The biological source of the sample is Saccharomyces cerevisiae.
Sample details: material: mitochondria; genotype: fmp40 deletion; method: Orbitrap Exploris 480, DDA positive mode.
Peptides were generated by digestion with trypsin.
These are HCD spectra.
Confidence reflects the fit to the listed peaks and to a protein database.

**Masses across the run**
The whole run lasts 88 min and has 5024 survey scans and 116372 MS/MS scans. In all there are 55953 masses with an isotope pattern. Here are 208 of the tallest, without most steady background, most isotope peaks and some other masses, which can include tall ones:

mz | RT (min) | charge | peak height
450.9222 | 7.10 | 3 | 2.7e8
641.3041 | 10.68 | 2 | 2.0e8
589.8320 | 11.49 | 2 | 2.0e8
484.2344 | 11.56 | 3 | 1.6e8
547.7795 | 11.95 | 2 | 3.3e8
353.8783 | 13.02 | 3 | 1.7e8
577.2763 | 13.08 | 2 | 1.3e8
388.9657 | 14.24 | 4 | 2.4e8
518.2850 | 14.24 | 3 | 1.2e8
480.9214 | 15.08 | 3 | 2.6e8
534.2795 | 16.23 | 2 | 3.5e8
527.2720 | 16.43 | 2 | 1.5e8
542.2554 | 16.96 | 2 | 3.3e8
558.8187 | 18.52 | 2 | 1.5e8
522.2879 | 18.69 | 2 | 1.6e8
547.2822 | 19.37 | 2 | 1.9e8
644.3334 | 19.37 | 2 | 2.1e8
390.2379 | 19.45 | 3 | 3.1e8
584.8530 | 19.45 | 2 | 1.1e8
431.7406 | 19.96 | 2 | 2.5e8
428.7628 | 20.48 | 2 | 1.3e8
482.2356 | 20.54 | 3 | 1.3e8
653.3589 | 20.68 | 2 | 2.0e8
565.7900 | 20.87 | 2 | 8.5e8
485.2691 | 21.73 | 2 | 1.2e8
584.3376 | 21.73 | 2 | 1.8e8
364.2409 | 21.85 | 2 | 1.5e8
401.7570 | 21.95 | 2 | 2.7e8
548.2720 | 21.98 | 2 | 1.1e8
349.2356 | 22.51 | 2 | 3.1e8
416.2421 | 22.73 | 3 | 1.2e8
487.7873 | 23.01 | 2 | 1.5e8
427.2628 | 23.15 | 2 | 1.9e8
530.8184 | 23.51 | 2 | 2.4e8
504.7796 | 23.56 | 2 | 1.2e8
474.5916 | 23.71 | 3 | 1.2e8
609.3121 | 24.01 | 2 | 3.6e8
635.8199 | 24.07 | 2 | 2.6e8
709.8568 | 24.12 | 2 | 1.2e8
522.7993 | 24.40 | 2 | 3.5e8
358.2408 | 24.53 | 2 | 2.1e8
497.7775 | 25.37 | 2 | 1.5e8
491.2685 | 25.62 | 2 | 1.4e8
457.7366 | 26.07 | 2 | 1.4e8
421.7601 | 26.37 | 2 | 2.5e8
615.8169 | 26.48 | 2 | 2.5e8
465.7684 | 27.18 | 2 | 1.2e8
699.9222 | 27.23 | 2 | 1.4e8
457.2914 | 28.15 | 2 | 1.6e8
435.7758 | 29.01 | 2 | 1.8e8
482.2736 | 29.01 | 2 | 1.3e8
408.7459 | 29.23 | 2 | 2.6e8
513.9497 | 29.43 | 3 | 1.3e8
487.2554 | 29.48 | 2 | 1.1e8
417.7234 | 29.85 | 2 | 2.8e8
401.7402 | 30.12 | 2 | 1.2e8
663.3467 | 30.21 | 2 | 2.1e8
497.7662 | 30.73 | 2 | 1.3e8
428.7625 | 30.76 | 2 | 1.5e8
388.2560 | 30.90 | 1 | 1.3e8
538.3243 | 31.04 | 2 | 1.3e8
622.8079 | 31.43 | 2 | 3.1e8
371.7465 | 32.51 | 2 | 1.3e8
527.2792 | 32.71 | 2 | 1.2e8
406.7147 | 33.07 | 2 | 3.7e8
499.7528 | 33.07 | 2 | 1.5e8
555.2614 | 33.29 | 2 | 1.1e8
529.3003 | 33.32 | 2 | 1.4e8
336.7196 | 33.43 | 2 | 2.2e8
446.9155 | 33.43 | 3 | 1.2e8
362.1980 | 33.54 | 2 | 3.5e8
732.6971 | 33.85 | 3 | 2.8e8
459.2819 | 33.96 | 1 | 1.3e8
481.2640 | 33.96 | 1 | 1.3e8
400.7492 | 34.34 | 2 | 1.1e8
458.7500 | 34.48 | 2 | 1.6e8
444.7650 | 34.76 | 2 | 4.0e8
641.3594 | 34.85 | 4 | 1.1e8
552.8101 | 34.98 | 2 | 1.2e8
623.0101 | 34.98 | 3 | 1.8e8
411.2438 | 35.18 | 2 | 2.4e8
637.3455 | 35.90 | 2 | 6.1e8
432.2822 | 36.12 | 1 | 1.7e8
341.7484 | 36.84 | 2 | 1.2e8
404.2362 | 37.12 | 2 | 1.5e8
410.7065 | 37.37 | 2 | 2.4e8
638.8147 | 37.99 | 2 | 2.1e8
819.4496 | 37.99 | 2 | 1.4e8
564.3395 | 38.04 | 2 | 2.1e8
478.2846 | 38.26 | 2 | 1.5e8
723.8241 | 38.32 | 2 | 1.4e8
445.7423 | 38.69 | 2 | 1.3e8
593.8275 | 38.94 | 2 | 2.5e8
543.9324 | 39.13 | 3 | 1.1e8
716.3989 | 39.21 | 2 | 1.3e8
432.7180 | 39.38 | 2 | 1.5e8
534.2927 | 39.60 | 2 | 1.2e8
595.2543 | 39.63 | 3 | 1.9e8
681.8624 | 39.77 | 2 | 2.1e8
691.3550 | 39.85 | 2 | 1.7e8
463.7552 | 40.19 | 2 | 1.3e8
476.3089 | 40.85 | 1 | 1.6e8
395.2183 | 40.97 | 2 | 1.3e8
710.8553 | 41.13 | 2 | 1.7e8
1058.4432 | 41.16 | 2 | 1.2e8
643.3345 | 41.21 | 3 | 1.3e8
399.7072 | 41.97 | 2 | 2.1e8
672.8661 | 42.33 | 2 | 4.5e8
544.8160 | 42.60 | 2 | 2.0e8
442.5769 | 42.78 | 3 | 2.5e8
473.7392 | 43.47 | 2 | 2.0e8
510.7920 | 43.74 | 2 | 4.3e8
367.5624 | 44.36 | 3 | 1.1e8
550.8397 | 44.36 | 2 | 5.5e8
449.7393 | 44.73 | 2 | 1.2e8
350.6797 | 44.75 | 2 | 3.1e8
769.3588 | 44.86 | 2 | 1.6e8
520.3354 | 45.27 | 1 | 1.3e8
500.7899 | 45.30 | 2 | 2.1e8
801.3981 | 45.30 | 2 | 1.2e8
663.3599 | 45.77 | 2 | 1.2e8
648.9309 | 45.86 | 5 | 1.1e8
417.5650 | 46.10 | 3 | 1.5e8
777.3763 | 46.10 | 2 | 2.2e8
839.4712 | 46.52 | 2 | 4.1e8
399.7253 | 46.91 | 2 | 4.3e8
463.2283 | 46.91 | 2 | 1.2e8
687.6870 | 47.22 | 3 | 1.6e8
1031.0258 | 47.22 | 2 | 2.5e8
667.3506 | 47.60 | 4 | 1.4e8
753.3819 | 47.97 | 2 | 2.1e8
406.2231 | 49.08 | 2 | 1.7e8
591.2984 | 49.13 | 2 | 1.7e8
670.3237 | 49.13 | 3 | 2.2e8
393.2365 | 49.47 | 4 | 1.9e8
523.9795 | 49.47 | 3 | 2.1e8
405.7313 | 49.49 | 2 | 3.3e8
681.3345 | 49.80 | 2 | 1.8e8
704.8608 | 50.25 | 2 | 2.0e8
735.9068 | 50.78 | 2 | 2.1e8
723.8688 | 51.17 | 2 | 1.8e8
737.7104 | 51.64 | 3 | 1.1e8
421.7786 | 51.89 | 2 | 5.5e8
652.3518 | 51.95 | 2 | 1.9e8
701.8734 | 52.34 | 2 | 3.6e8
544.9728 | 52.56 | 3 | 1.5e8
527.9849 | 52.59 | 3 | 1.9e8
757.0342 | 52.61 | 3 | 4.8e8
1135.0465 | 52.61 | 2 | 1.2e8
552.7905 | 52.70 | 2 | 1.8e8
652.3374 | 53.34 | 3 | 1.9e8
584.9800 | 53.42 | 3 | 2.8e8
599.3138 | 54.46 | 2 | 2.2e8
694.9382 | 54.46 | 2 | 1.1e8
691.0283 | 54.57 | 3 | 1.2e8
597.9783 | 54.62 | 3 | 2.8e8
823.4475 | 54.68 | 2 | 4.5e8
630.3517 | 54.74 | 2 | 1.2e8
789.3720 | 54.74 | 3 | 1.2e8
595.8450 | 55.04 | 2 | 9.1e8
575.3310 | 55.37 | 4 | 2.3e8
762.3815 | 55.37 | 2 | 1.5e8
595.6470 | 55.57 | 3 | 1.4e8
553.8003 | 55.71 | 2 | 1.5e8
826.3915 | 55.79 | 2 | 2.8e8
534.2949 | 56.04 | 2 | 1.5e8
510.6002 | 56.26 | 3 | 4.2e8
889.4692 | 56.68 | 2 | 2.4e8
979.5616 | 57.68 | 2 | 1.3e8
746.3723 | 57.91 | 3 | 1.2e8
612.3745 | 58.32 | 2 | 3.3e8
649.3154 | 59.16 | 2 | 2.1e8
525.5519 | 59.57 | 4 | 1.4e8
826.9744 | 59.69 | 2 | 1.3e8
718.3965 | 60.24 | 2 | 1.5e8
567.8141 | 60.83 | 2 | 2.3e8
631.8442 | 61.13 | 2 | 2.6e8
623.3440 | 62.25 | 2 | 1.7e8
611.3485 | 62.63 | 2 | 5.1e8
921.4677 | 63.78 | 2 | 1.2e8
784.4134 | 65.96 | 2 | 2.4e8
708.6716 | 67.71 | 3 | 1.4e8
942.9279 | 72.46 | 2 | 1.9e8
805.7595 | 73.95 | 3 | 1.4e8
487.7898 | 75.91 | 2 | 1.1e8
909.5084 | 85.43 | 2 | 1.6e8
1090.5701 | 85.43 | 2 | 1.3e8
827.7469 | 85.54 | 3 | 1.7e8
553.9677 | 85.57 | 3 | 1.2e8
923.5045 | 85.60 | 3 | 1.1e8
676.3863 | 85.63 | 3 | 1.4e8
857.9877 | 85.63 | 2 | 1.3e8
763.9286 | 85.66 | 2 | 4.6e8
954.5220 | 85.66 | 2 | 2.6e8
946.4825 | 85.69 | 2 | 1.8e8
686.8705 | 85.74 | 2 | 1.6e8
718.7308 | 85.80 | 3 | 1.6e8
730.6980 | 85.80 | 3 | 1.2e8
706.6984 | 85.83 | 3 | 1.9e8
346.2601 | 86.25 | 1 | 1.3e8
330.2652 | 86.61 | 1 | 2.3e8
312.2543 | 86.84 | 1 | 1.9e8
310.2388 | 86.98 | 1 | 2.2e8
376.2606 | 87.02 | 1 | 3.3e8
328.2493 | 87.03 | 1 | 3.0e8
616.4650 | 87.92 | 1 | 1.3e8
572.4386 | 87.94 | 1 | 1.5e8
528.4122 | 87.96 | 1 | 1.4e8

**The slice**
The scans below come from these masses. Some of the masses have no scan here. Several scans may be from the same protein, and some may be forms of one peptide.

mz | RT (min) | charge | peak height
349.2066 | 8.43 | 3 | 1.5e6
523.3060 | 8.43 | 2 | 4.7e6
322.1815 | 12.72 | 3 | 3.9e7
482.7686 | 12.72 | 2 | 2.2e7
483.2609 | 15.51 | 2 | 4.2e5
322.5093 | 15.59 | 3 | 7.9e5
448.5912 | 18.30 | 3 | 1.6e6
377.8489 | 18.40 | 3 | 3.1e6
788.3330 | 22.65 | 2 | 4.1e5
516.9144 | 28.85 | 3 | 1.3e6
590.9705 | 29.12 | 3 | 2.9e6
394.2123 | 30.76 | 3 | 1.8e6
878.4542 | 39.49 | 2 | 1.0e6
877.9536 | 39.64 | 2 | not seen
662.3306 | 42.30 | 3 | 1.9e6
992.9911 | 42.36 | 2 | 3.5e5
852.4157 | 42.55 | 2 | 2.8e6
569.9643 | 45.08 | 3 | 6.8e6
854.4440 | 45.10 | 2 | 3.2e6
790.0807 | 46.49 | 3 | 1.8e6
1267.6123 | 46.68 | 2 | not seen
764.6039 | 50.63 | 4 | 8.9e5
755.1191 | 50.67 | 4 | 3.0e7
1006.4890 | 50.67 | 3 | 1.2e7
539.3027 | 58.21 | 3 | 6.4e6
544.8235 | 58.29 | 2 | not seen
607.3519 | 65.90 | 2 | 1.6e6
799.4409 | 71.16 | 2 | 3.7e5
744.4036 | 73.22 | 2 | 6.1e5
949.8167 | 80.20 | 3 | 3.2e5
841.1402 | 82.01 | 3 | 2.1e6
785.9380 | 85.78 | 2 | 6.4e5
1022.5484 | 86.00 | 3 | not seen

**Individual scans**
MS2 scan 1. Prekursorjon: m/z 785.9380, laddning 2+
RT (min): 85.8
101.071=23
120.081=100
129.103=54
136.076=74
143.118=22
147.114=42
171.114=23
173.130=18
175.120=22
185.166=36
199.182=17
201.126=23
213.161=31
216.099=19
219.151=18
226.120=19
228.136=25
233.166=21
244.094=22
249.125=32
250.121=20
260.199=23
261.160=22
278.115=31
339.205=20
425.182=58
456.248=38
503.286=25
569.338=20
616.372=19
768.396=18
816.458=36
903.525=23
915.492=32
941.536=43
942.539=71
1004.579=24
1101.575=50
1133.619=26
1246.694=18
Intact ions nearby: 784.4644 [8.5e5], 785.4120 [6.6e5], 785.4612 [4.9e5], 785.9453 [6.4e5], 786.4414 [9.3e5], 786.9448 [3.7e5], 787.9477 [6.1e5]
Possible sequences:
* GLVSLWVQEALEAR, probable
What each peak is: y1 +R = 175.12, y8 = 915.49, y9 +W = 1101.58, b2 +GL = 171.11, b4-H2O = 339.21, a2 = 143.12, imm. Q = 101.07

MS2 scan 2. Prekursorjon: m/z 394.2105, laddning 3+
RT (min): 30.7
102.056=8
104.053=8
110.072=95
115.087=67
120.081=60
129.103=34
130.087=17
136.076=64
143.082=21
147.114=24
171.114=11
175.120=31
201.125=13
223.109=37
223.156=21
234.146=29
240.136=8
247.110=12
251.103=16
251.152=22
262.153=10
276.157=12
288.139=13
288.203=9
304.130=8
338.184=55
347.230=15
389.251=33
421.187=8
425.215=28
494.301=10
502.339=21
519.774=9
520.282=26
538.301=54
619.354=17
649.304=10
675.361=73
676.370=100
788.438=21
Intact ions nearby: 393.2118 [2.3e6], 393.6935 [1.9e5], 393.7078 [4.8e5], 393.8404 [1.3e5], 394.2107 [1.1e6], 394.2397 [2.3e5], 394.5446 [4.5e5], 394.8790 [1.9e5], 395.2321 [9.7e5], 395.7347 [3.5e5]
Possible sequences:
* AASYIHLSYR, secure
What each peak is: y1 +R = 175.12, y2 +Y = 338.18, y3 +S = 425.22, y4 +L = 538.30, y5 +H = 675.36, y6 +I = 788.44, y8^2 +SY = 519.77, b2 +AA = 143.08, a2 = 115.09, LS internal = 201.13, SY-CO internal = 223.11, IH-CO internal = 223.16, SY internal = 251.10, IH internal = 251.15, imm. H = 110.07, imm. Y = 136.08

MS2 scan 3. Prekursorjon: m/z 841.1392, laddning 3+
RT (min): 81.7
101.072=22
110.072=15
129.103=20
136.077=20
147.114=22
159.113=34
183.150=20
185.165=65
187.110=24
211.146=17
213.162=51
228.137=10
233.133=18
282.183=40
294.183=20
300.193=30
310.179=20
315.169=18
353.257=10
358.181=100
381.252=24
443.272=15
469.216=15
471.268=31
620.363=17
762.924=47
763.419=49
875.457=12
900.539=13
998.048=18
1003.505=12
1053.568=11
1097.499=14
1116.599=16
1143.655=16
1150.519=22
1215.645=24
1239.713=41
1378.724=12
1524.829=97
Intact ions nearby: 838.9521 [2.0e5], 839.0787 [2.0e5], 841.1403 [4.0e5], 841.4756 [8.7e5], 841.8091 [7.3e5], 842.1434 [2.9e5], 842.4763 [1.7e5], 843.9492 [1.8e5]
Possible sequences:
* LVSVQPIM[Oxidation]IPGMPLEHLQLVYK, probable
What each peak is: y1 +K = 147.11, y2 +Y = 310.18, y7 = 900.54, y10 +PLE = 1239.71, y10^2 = 620.36, y13 +PGM = 1524.83, y13^2 = 762.92, y17^2 = 998.05, b2 +LV = 213.16, b3 +S = 300.19, y1-H2O = 129.10, y18-NH3^2 = 1053.57, b3-H2O = 282.18, b4-H2O = 381.25, a2 = 185.17, VS-CO internal = 159.11, PI-CO internal = 183.15, VS internal = 187.11, PI internal = 211.15, VQ internal = 228.14, SVQ internal = 315.17, PIM[Oxidation] internal = 358.18, PIM[Oxidation]I internal = 471.27, imm. Q = 101.07, imm. H = 110.07, imm. Y = 136.08, y13^2 iso1 = 763.42

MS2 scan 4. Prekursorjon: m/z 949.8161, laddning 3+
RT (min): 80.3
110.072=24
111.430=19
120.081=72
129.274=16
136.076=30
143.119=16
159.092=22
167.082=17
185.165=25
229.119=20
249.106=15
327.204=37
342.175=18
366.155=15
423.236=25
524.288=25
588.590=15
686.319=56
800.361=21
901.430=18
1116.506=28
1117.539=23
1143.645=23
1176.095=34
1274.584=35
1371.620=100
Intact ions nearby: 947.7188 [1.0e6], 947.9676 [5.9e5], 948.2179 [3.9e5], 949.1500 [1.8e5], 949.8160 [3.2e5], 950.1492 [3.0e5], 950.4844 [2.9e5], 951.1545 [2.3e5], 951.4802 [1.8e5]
Possible sequences:
* LVNIGFKEIEVSFPSASQTDFDFTR, probable
What each peak is: y3 +FTR = 423.24, y6 +DFD = 800.36, y9 +SQT = 1116.51, y11 +SA = 1274.58, y12 +P = 1371.62, y12^2 = 686.32, b3 +LVN = 327.20, b10 = 1143.65, a2 = 185.17, EV internal = 229.12, imm. F = 120.08

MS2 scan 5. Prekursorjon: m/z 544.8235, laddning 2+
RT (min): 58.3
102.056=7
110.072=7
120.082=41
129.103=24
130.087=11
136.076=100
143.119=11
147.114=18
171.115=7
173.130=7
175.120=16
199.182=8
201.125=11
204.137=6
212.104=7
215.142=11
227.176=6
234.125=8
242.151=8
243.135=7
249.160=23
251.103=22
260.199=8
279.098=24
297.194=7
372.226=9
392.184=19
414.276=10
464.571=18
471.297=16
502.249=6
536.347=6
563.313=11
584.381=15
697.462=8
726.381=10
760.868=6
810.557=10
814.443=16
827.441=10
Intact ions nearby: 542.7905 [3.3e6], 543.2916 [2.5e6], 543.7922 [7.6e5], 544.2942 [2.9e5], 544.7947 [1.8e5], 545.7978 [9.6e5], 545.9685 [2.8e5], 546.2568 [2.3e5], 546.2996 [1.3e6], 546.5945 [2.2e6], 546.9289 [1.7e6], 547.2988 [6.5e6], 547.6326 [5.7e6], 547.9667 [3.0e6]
Possible sequences:
* YDLLLGPGIK, secure
What each peak is: y1 +K = 147.11, y2 +I = 260.20, y4 +PG = 414.28, y5 +G = 471.30, y6 +L = 584.38, y7 +L = 697.46, y8 +L = 810.56, b2 +YD = 279.10, b3 +L = 392.18, y1-H2O = 129.10, y1-NH3 = 130.09, a2 = 251.10, LG-CO internal = 143.12, LG internal = 171.12, LL-CO internal = 199.18, GPG internal = 212.10, LL internal = 227.18, imm. Y = 136.08

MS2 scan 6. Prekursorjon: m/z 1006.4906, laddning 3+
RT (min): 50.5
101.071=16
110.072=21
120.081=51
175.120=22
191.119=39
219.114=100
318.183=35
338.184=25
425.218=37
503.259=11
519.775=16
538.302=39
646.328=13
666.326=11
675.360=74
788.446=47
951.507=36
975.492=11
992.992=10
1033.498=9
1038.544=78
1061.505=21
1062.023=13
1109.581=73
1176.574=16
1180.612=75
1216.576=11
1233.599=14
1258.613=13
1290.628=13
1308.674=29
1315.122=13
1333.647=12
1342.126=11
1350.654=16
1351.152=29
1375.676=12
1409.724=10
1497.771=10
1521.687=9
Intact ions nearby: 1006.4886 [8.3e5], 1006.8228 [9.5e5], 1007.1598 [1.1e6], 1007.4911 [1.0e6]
Against scan 2, the neutral mass is about 1836.84 Da heavier. Shared peaks include that scan's y1, y2, y3, y4, y5, y6 and y8^2.
Possible sequences:
* FAVANYTEHSLGSGSSTQAASYIHLSYR, secure
What each peak is: y1 +R = 175.12, y2 +Y = 338.18, y3 +S = 425.22, y4 +L = 538.30, y5 +H = 675.36, y6 +I = 788.45, y7 +Y = 951.51, y8 +S = 1038.54, y8^2 = 519.78, y9 +A = 1109.58, y10 +A = 1180.61, y11 +Q = 1308.67, y12 +T = 1409.72, y19^2 = 992.99, y22^2 +TEH = 1176.57, y24^2 +NY = 1315.12, y25^2 +A = 1350.65, b2 +FA = 219.11, b3 +V = 318.18, b5 +AN = 503.26, b6 +Y = 666.33, b11 = 1233.60, b12 +G = 1290.63, b15 +SGS = 1521.69, y11-NH3^2 = 646.33, y25-NH3^2 = 1342.13, b11-NH3 = 1216.58, a2 = 191.12, imm. Q = 101.07, imm. H = 110.07, imm. F = 120.08, y25^2 iso1 = 1351.15

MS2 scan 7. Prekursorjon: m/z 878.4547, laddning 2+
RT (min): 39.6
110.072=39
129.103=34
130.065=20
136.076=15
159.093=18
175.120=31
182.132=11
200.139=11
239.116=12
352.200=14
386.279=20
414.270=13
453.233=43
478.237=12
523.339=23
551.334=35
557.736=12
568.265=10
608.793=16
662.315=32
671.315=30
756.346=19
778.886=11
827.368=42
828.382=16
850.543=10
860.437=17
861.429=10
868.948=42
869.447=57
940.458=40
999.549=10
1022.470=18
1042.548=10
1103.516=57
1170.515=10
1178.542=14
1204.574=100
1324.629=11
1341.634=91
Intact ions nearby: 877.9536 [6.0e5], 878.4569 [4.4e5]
Possible sequences:
* KATIHTYLATSDMFR with an M+1 precursor, secure
What each peak is: y1 +R = 175.12, y3 +MF = 453.23, y4 +D = 568.27, y6 +TS = 756.35, y7 +A = 827.37, y8 +L = 940.46, y9 +Y = 1103.52, y10 +T = 1204.57, y11 +H = 1341.63, y11^2 = 671.32, b2 +KA = 200.14, b4 +TI = 414.27, b5 +H = 551.33, b9 = 999.55, y11-H2O^2 = 662.32, b2-H2O = 182.13, a4 = 386.28, a5 = 523.34, precursor-H2O^2 = 868.95, precursor-NH3^2 = 869.45, HT internal = 239.12, TIH internal = 352.20, imm. H = 110.07, imm. Y = 136.08

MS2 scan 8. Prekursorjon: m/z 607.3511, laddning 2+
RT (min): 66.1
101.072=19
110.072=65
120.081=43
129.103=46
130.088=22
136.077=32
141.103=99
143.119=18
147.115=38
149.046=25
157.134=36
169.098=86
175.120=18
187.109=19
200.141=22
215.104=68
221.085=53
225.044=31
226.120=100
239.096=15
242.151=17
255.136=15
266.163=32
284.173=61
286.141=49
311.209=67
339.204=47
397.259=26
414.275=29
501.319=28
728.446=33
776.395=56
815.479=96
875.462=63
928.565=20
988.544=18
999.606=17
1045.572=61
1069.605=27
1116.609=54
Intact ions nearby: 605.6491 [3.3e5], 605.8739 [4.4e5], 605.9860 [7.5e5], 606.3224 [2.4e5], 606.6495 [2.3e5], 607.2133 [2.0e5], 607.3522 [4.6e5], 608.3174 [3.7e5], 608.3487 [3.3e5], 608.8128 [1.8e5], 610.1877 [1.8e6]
Possible sequences:
* VDALSNLLNVR, secure
What each peak is: y1 +R = 175.12, y4 +LNV = 501.32, y6 +NL = 728.45, y7 +S = 815.48, y8 +L = 928.57, y9 +A = 999.61, b2 +VD = 215.10, b3 +A = 286.14, a2 = 187.11

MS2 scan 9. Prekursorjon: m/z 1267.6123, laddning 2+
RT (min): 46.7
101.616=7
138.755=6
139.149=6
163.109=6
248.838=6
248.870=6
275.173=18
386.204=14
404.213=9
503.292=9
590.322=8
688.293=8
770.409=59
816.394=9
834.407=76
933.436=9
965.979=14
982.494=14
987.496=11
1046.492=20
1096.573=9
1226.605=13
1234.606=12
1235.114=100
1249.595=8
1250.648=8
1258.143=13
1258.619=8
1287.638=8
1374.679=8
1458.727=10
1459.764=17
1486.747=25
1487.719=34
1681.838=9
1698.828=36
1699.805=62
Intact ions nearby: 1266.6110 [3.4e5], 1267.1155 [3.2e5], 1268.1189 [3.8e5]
Possible sequences:
* WLSTDLRDGNQSLPDPM[Oxidation]SVEQK with an M+2 precursor, favoured
* WLSTDLRDGN[Deamidated]QSLPDPM[Oxidation]SVEQK with an M+1 precursor, outside chance
Either deamidation, or the instrument picked a heavier isotope.
What each peak is (first sequence): y2 +QK = 275.17, y3 +E = 404.21, y4 +V = 503.29, y5 +S = 590.32, y7 +PM[Oxidation] = 834.41, y9 +PD = 1046.49, y12 +QSL = 1374.68, b8 = 987.50, b13 = 1486.75, b15 +PD = 1698.83, y3-H2O = 386.20, y7-CH4SO = 770.41, y7-H2O = 816.39, y9-CH4SO = 982.49

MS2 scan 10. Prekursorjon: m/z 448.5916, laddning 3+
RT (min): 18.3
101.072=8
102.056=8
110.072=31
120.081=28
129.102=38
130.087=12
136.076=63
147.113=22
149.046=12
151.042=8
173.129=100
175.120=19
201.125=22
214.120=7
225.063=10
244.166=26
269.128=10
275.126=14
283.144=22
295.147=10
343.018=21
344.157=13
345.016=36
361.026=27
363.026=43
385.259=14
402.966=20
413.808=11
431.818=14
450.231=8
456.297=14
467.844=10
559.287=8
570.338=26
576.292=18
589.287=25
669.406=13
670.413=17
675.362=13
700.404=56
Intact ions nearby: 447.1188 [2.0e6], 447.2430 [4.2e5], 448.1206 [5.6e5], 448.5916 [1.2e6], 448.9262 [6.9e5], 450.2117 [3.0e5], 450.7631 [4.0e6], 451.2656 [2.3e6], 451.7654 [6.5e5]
Possible sequences:
* HHTSLVVNAPIR, secure
What each peak is: y1 +R = 175.12, y3 +PI = 385.26, y4 +A = 456.30, y5 +N = 570.34, y6 +V = 669.41, b2 +HH = 275.13, b5 +TSL = 576.29, b6 +V = 675.36, imm. H = 110.07

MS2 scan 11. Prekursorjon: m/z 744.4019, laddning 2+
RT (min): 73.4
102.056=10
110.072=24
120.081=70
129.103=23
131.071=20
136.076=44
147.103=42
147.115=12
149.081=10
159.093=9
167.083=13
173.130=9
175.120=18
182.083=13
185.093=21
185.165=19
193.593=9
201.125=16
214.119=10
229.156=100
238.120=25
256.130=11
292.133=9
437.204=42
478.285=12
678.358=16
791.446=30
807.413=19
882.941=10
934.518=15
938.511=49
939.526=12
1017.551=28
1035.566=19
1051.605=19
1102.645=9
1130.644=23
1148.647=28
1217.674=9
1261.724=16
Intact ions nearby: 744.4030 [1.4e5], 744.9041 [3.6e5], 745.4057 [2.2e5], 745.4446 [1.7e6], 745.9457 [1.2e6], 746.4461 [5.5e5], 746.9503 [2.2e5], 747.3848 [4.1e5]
Possible sequences:
* HLGVAAEIFIPSAY, secure
What each peak is: y1 +Y = 182.08, y4 +PSA = 437.20, b5 = 478.29, b7 +AE = 678.36, b8 +I = 791.45, b9 +F = 938.51, b10 +I = 1051.61, b11 +P = 1148.65, b11-H2O = 1130.64, b12-H2O = 1217.67, PS-H2O internal = 167.08, PS internal = 185.09, PSA-H2O internal = 238.12, PSA internal = 256.13, imm. E = 102.06, imm. H = 110.07, imm. F = 120.08, imm. Y = 136.08

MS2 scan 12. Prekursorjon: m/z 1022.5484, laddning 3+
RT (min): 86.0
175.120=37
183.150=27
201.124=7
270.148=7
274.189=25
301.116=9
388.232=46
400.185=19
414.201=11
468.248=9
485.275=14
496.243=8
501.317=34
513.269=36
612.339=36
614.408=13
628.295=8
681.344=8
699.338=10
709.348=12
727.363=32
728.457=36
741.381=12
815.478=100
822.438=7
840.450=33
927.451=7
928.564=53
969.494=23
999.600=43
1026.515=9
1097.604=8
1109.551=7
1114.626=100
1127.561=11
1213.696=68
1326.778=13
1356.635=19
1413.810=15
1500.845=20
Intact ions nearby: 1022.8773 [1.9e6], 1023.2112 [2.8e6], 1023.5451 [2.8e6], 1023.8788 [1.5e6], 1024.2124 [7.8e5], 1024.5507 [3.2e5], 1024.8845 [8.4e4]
Relative to scan 8, the neutral mass is about 1851.94 Da heavier. Shared peaks include that scan's y1, y4, y7, y8 and y9.
Possible sequences:
* VGDQIVDIEGTGNGPISSLVDALSNLLNVR, secure
What each peak is: y1 +R = 175.12, y2 +V = 274.19, y3 +N = 388.23, y4 +L = 501.32, y7 +SNL = 815.48, y8 +L = 928.56, y9 +A = 999.60, y10 +D = 1114.63, y11 +V = 1213.70, y12 +L = 1326.78, y13 +S = 1413.81, y14 +S = 1500.85, b4 = 400.19, b5 +I = 513.27, b6 +V = 612.34, b7 +D = 727.36, b8 +I = 840.45, b9 +E = 969.49, b10 +G = 1026.52, b11 +T = 1127.56, y10-NH3 = 1097.60, b5-NH3 = 496.24, b8-H2O = 822.44, b11-H2O = 1109.55, a5 = 485.28, IS internal = 201.12, GDQ internal = 301.12, GDQI internal = 414.20

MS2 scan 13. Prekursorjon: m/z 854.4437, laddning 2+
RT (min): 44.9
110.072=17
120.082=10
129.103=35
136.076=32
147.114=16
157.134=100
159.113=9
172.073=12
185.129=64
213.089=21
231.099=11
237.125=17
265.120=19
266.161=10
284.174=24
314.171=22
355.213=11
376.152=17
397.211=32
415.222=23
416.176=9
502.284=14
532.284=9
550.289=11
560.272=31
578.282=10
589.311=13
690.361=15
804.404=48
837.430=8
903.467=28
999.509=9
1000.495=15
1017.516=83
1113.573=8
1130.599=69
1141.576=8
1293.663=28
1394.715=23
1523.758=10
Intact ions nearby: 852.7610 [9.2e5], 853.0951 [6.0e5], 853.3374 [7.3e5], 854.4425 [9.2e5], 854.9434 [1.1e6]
Possible sequences:
* AIETYINVNTSFAHK, secure
What each peak is: y1 +K = 147.11, y2 +H = 284.17, y3 +A = 355.21, y4 +F = 502.28, y5 +S = 589.31, y6 +T = 690.36, y7 +N = 804.40, y8 +V = 903.47, y9 +N = 1017.52, y10 +I = 1130.60, y11 +Y = 1293.66, y12 +T = 1394.72, y13 +E = 1523.76, b2 +AI = 185.13, b3 +E = 314.17, b4 +T = 415.22, b5 +Y = 578.28, y1-H2O = 129.10, y2-H2O = 266.16, y9-H2O = 999.51, y9-NH3 = 1000.50, y10-NH3 = 1113.57, b4-H2O = 397.21, b5-H2O = 560.27, a2 = 157.13, a5 = 550.29, ET-H2O internal = 213.09, ET internal = 231.10, TY-CO internal = 237.13, TY internal = 265.12, imm. H = 110.07, imm. F = 120.08, imm. Y = 136.08

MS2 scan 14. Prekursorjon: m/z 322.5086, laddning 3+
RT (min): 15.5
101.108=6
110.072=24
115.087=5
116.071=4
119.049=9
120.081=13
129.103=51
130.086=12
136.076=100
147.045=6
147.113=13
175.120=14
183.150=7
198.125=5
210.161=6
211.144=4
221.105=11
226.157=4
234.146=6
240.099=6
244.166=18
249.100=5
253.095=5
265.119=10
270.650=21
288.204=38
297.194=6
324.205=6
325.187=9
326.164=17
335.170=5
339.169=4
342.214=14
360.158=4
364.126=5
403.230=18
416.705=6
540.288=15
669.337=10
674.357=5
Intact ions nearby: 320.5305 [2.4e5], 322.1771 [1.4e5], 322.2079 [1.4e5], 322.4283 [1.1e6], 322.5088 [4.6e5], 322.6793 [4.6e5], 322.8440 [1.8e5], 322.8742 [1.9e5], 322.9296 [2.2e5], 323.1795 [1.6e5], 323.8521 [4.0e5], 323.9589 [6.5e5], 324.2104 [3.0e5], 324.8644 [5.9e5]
Possible sequences:
* YKPFN[Deamidated]APK, probable
What each peak is: y1 +K = 147.11, y2 +P = 244.17, y6 = 674.36, b5^2 = 326.16, y1-H2O = 129.10, y1-NH3 = 130.09, y2-H2O = 226.16, y3-H2O = 297.19, PFN[Deamidated] internal = 360.16, imm. K = 101.11, imm. F = 120.08, imm. Y = 136.08

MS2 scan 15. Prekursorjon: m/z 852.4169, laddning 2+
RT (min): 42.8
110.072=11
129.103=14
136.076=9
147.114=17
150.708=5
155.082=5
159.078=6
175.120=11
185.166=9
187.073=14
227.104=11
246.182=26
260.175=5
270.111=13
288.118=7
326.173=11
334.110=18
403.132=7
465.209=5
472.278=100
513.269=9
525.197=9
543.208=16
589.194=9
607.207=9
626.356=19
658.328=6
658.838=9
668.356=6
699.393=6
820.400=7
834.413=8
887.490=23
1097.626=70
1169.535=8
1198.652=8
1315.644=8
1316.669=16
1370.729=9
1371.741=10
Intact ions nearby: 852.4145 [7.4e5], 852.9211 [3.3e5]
Possible sequences: unknown

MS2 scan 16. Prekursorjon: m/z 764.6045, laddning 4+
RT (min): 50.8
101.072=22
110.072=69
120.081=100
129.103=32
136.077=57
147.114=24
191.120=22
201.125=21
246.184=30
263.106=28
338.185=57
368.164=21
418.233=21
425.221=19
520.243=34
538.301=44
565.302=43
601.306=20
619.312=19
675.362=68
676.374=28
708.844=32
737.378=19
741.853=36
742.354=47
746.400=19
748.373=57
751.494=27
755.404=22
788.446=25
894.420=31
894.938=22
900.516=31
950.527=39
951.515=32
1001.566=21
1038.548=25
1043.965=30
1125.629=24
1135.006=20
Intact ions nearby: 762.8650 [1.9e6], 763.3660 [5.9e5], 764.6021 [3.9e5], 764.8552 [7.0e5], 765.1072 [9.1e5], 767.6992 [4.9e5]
Possible sequences:
* FAVANYTEHSLGSGSSTQAASYIHLSYR with a calcium ion in place of two protons (+37.947 Da) (unlocalised), uncertain
What each peak is: y2 +YR = 338.19, y3 +S = 425.22, y4 +L = 538.30, y5 +H = 675.36, y6 +I = 788.45, y7 +Y = 951.52, y8 +S = 1038.55, b21-H2O^2 = 1043.97, a2 = 191.12, imm. Q = 101.07, imm. H = 110.07, imm. F = 120.08, imm. Y = 136.08

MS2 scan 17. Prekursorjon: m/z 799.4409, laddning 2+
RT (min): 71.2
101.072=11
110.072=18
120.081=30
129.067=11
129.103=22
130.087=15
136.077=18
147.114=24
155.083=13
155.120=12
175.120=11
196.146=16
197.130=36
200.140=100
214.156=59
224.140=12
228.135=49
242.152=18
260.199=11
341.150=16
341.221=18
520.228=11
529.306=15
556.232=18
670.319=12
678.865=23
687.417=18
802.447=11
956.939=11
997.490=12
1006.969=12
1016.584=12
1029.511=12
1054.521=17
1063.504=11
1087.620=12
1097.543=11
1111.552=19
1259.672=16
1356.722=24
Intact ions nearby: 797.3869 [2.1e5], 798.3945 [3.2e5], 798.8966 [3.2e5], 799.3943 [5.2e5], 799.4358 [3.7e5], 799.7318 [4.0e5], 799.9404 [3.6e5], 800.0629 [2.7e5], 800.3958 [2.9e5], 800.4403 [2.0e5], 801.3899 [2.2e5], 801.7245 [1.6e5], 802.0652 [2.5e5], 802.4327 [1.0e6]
Possible sequences:
* QLPGN[Deamidated]ATLDWQLIK, secure
What each peak is: y1 +K = 147.11, y2 +I = 260.20, y5 +WQL = 687.42, y6 +D = 802.45, y8 +TL = 1016.58, y9 +A = 1087.62, y11 +GN[Deamidated] = 1259.67, y12 +P = 1356.72, y12^2 = 678.87, b2 +QL = 242.15, b10 = 1097.54, y1-H2O = 129.10, y1-NH3 = 130.09, b2-H2O = 224.14, a1 = 101.07, a2 = 214.16, PGN[Deamidated]A internal = 341.15

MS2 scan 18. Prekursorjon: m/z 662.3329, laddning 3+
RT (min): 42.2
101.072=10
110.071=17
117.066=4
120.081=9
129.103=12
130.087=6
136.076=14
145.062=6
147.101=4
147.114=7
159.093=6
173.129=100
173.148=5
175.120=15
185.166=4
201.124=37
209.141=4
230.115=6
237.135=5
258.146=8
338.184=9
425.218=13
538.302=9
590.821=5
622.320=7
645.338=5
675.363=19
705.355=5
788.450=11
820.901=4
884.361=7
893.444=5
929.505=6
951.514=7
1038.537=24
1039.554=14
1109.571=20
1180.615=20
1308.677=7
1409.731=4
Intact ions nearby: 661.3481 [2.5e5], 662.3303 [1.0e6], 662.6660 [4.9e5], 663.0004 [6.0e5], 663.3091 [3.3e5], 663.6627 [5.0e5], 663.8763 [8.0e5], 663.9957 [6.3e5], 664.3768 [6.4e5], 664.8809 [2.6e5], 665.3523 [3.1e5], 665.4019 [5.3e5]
Against scan 2, the neutral mass is about 804.37 Da heavier. The peaks in common include scan 2's y1, y2, y3, y4, y5 and y6.
Possible sequences:
* SLGSGSSTQAASYIHLSYR, secure
What each peak is: y1 +R = 175.12, y2 +Y = 338.18, y3 +S = 425.22, y4 +L = 538.30, y5 +H = 675.36, y6 +I = 788.45, y7 +Y = 951.51, y8 +S = 1038.54, y9 +A = 1109.57, y10 +A = 1180.62, y11 +Q = 1308.68, y12 +T = 1409.73, y12^2 = 705.36, y15^2 +GSS = 820.90, b2 +SL = 201.12, b3 +G = 258.15, a2 = 173.13, GS-CO internal = 117.07, GS internal = 145.06, TQ internal = 230.12, imm. Q = 101.07, imm. H = 110.07, imm. Y = 136.08

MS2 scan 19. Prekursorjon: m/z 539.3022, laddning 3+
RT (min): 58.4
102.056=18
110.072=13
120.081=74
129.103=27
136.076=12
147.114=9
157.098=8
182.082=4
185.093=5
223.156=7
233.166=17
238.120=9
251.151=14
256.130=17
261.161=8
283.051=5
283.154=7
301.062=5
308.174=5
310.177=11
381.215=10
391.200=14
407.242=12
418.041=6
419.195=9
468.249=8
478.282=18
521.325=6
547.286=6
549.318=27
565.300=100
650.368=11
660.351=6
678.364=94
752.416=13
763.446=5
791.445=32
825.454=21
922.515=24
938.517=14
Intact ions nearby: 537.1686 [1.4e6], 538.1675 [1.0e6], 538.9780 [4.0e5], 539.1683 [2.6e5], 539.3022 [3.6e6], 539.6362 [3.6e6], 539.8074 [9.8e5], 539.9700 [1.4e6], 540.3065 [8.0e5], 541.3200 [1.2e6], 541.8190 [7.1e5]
Compared with scan 11, this peptide measures about 128.10 Da heavier. Recurring here: that scan's b5, b7, b8 and b9. Moved by the same mass: scan 11's y1 to 310.18 (y2 here), y4 to 565.30 (y5 here).
Possible sequences:
* HLGVAAEIFIPSAYK, secure
What each peak is: y1 +K = 147.11, y2 +Y = 310.18, y3 +A = 381.22, y4 +S = 468.25, y5 +P = 565.30, y5^2 = 283.15, y7 +FI = 825.45, b2 +HL = 251.15, b3 +G = 308.17, b4 +V = 407.24, b5 +A = 478.28, b6 +A = 549.32, b7 +E = 678.36, b8 +I = 791.45, b9 +F = 938.52, y1-H2O = 129.10, y5-H2O = 547.29, b7-H2O = 660.35, a2 = 223.16, a6 = 521.33, a7 = 650.37, a8 = 763.45, GV internal = 157.10, PS internal = 185.09, IF-CO internal = 233.17, PSA-H2O internal = 238.12, PSA internal = 256.13, IF internal = 261.16, PSAY internal = 419.20, imm. E = 102.06, imm. H = 110.07, imm. F = 120.08, imm. Y = 136.08

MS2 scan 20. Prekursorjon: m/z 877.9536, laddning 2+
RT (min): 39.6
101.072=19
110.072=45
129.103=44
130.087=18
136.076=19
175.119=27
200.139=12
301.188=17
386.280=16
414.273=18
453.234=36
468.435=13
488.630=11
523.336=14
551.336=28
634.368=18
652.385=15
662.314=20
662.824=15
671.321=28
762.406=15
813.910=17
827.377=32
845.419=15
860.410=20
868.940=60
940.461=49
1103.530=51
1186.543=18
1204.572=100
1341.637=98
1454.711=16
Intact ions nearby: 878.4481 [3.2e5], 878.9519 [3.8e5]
Possible sequences:
* KATIHTYLATSDMFR, secure
What each peak is: y1 +R = 175.12, y3 +MF = 453.23, y7 = 827.38, y8 +L = 940.46, y9 +Y = 1103.53, y10 +T = 1204.57, y11 +H = 1341.64, y11^2 = 671.32, y12 +I = 1454.71, y14^2 +AT = 813.91, b2 +KA = 200.14, b3 +T = 301.19, b4 +I = 414.27, b5 +H = 551.34, b6 +T = 652.39, y10-H2O = 1186.54, y11-H2O^2 = 662.31, b6-H2O = 634.37, a4 = 386.28, a5 = 523.34, precursor-H2O^2 = 868.94, imm. H = 110.07, imm. Y = 136.08

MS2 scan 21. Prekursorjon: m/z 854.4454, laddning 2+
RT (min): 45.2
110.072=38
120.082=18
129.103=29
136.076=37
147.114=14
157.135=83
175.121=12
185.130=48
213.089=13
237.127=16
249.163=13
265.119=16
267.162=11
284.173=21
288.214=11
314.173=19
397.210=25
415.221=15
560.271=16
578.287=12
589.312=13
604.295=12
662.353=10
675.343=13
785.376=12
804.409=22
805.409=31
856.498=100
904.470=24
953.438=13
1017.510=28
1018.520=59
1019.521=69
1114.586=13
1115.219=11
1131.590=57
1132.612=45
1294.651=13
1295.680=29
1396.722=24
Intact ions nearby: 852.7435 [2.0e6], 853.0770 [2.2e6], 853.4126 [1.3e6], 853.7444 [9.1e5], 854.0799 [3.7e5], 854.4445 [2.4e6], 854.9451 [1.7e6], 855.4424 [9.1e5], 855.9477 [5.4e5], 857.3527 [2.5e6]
Same precursor as scan 13 and at about the same time. Shared peaks include that scan's b3, b4, b5, y1, y2, y5, y7 and y9.
Possible sequences:
* AIETYINVNTSFAHK, secure
What each peak is: y1 +K = 147.11, y2 +H = 284.17, y5 +SFA = 589.31, y7 +NT = 804.41, y9 +NV = 1017.51, b2 +AI = 185.13, b3 +E = 314.17, b4 +T = 415.22, b5 +Y = 578.29, b7 +IN = 805.41, b8 +V = 904.47, b9 +N = 1018.52, y1-H2O = 129.10, b4-H2O = 397.21, b5-H2O = 560.27, a2 = 157.14, TY internal = 265.12, imm. H = 110.07, imm. F = 120.08, imm. Y = 136.08, b9 iso1 = 1019.52

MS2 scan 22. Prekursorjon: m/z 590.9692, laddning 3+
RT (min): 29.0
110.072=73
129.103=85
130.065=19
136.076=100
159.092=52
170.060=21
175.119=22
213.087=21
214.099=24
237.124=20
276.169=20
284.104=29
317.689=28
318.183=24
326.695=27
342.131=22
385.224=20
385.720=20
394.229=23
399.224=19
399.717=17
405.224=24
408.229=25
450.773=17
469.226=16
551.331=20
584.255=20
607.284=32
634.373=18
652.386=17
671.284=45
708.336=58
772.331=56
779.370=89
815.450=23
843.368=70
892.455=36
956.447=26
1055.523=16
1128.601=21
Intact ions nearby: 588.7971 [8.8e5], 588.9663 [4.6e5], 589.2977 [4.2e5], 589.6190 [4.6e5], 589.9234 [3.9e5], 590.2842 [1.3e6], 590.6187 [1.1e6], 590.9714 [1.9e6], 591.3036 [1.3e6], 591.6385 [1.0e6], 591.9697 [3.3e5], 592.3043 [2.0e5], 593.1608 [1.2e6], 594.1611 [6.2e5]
Compared with scan 20, the neutral mass is about 15.99 Da heavier. Recurring here: that scan's b5, b6 and y1. Shifted by that mass: that scan's y3 to 469.23, y7 to 843.37, y8 to 956.45.
Possible sequences:
* KATIHTYLATSDM[Oxidation]FR, secure
What each peak is: y1 +R = 175.12, y3 +M[Oxidation]F = 469.23, y4 +D = 584.26, y5 +S = 671.28, y6 +T = 772.33, y7 +A = 843.37, y8 +L = 956.45, b5 = 551.33, b5^2 = 276.17, b6 +T = 652.39, b6^2 = 326.70, b7 +Y = 815.45, b7^2 = 408.23, y3-CH4SO = 405.22, y5-CH4SO = 607.28, y6-CH4SO = 708.34, y7-CH4SO = 779.37, y8-CH4SO = 892.46, y9-CH4SO = 1055.52, b6-H2O = 634.37, b6-H2O^2 = 317.69, b6-NH3^2 = 318.18, b7-H2O^2 = 399.22, b7-NH3^2 = 399.72, imm. H = 110.07, imm. Y = 136.08

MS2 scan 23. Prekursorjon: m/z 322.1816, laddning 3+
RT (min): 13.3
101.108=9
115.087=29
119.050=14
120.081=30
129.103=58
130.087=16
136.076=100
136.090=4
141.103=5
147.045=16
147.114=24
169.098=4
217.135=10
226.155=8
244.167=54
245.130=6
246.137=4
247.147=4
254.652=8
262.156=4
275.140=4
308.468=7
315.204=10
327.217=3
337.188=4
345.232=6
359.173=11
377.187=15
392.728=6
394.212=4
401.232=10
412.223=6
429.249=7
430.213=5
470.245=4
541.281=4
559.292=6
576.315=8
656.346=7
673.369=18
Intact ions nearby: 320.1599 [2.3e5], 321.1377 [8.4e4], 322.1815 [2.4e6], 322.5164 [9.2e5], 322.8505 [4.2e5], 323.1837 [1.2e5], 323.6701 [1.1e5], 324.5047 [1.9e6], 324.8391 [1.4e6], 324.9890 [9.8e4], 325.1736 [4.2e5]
Relative to scan 14, the neutral mass is about 0.98 Da lighter. Shared peaks include that scan's y1 and y2. Moved by the same mass: that scan's y6 to 673.37.
Possible sequences:
* YKPFNAPK, secure
What each peak is: y1 +K = 147.11, y2 +P = 244.17, y3 +A = 315.20, y4 +N = 429.25, y5 +F = 576.32, y6 +P = 673.37, y6^2 = 337.19, y7^2 +K = 401.23, y1-H2O = 129.10, y1-NH3 = 130.09, y2-H2O = 226.16, y4-NH3 = 412.22, y5-NH3 = 559.29, y6-NH3 = 656.35, y7-NH3^2 = 392.73, b2-NH3 = 275.14, AP-CO internal = 141.10, AP internal = 169.10, PF-CO internal = 217.14, PF internal = 245.13, PFN internal = 359.17, PFNA internal = 430.21, imm. K = 101.11, imm. F = 120.08, imm. Y = 136.08

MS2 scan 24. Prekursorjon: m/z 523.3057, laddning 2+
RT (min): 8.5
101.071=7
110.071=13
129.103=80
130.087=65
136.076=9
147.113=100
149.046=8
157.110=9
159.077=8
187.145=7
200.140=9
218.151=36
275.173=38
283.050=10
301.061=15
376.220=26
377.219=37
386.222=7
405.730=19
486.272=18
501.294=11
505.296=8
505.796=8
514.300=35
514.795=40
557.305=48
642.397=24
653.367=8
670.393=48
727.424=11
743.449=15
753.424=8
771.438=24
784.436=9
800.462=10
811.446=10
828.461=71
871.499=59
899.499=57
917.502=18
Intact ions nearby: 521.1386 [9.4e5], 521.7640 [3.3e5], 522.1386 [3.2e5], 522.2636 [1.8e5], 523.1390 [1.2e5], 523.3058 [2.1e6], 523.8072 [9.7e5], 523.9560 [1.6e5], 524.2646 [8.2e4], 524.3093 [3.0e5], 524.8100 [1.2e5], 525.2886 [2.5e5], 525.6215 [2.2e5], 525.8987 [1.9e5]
Possible sequences:
* RTVEALTGAK, secure
What each peak is: y1 +K = 147.11, y2 +A = 218.15, y3 +G = 275.17, y4 +T = 376.22, b4 = 486.27, b5 +A = 557.31, b6 +L = 670.39, b7 +T = 771.44, b7^2 = 386.22, b8 +G = 828.46, b9 +A = 899.50, y1-H2O = 129.10, y1-NH3 = 130.09, y2-H2O = 200.14, y9-H2O = 871.50, b6-NH3 = 653.37, b7-H2O = 753.42, b7-H2O^2 = 377.22, b8-H2O^2 = 405.73, a6 = 642.40, a7 = 743.45, a8 = 800.46, precursor-H2O^2 = 514.30, precursor-NH3^2 = 514.80, TG internal = 159.08

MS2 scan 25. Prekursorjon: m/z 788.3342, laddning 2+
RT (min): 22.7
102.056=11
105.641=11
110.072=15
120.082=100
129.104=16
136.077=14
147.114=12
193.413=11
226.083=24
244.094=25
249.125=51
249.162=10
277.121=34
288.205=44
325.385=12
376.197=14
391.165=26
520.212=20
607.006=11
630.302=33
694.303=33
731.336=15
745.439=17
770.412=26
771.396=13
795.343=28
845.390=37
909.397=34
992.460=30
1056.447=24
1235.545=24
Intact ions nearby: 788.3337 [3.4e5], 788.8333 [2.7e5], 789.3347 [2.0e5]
Possible sequences:
* FENEFNTGNM[Oxidation]SNR, secure
What each peak is: y3 +SNR = 376.20, y6 +GNM[Oxidation] = 694.30, y7 +T = 795.34, y8 +N = 909.40, y9 +F = 1056.45, b2 +FE = 277.12, b3 +N = 391.17, b4 +E = 520.21, y6-CH4SO = 630.30, y8-CH4SO = 845.39, y9-CH4SO = 992.46, y11-CH4SO = 1235.55, a2 = 249.13, EN-H2O internal = 226.08, EN internal = 244.09, imm. E = 102.06, imm. F = 120.08

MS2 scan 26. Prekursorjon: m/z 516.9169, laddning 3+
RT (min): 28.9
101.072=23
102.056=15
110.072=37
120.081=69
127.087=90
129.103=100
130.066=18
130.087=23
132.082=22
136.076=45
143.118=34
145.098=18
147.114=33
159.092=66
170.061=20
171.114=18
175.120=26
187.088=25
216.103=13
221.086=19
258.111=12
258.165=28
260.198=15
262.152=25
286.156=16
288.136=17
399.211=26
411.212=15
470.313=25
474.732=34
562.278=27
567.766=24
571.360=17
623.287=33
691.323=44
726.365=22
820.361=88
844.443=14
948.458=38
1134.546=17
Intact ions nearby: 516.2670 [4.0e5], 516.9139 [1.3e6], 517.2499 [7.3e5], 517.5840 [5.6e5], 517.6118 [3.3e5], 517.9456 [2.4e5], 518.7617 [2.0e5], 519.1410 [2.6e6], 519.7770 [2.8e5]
Possible sequences:
* VWEWKEEYHSR, secure
What each peak is: y1 +R = 175.12, y2 +S = 262.15, y3 +H = 399.21, y4 +Y = 562.28, y5 +E = 691.32, y6 +E = 820.36, y7 +K = 948.46, y7^2 = 474.73, y8 +W = 1134.55, b2 +VW = 286.16, y9-H2O^2 = 623.29, imm. E = 102.06, imm. H = 110.07, imm. Y = 136.08, imm. W = 159.09

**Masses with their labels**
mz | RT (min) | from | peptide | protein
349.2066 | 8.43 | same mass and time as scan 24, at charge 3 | RTVEALTGAK | LEU4 (or a close relative)
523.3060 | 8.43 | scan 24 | RTVEALTGAK | LEU4 (or a close relative)
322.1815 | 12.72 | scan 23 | YKPFNAPK | LEU4
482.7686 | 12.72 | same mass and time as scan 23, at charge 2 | YKPFNAPK | LEU4
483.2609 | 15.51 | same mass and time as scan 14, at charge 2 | YKPFN[Deamidated]APK | LEU4
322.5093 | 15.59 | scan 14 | YKPFN[Deamidated]APK | LEU4
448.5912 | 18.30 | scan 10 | HHTSLVVNAPIR | AI2
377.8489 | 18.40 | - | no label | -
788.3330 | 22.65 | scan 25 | FENEFNTGNM[Oxidation]SNR | AI2
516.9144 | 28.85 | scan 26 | VWEWKEEYHSR | VAS1
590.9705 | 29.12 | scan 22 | KATIHTYLATSDM[Oxidation]FR | LEU4
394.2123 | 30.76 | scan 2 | AASYIHLSYR | LEU4
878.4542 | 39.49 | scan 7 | KATIHTYLATSDMFR with an M+1 precursor | LEU4
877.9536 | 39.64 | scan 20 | KATIHTYLATSDMFR | LEU4
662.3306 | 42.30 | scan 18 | SLGSGSSTQAASYIHLSYR | LEU4
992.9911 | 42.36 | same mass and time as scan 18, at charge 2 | SLGSGSSTQAASYIHLSYR | LEU4
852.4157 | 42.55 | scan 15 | no label | -
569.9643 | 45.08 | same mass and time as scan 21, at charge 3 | AIETYINVNTSFAHK | MBA1
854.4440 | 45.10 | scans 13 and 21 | AIETYINVNTSFAHK | MBA1
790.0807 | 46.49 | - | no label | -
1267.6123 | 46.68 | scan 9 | WLSTDLRDGNQSLPDPM[Oxidation]SVEQK with an M+2 precursor (uncertain) | LEU4
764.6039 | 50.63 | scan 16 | FAVANYTEHSLGSGSSTQAASYIHLSYR plus a calcium ion in place of two protons (+37.947 Da), site not determined (only a guess) | LEU4, if the peptide is right
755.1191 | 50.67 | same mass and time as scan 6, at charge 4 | FAVANYTEHSLGSGSSTQAASYIHLSYR | LEU4
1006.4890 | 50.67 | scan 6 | FAVANYTEHSLGSGSSTQAASYIHLSYR | LEU4
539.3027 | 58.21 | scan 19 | HLGVAAEIFIPSAYK | MBA1
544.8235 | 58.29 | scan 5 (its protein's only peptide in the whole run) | YDLLLGPGIK | ESBP6 (rests on one peptide)
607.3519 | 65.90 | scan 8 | VDALSNLLNVR | LEU4
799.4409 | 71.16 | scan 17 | QLPGN[Deamidated]ATLDWQLIK | MBA1
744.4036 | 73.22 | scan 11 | HLGVAAEIFIPSAY | MBA1
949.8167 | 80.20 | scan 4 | LVNIGFKEIEVSFPSASQTDFDFTR | LEU4
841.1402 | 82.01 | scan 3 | LVSVQPIM[Oxidation]IPGMPLEHLQLVYK | MBA1
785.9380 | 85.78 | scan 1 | GLVSLWVQEALEAR | MBA1
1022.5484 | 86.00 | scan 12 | VGDQIVDIEGTGNGPISSLVDALSNLLNVR | LEU4

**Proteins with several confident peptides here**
- Scans 1, 3, 11, 13, 17, 19 and 21: 6 peptides of Inner membrane mitoribosome receptor MBA1, mitochondrial (MBA1, P38300). These scans cover residues 55-69, 119-133, 140-153, 156-169 and 176-197 of its 278 residues.
- Scans 2, 4, 6, 7, 8, 9, 12, 14, 18, 20, 22, 23 and 24: 10 peptides of 2-isopropylmalate synthase (LEU4, P06208). These scans cover residues 39-46, 63-84, 91-115, 140-164 and 503-560 of its 619 residues. 1 of the peptides could also come from a close relative. Scan 16 may belong here too.
- Scans 10 and 25: 2 peptides of Putative COX1/OXI3 intron 2 protein (AI2, P03876). These scans cover residues 496-508 and 637-648 of its 854 residues.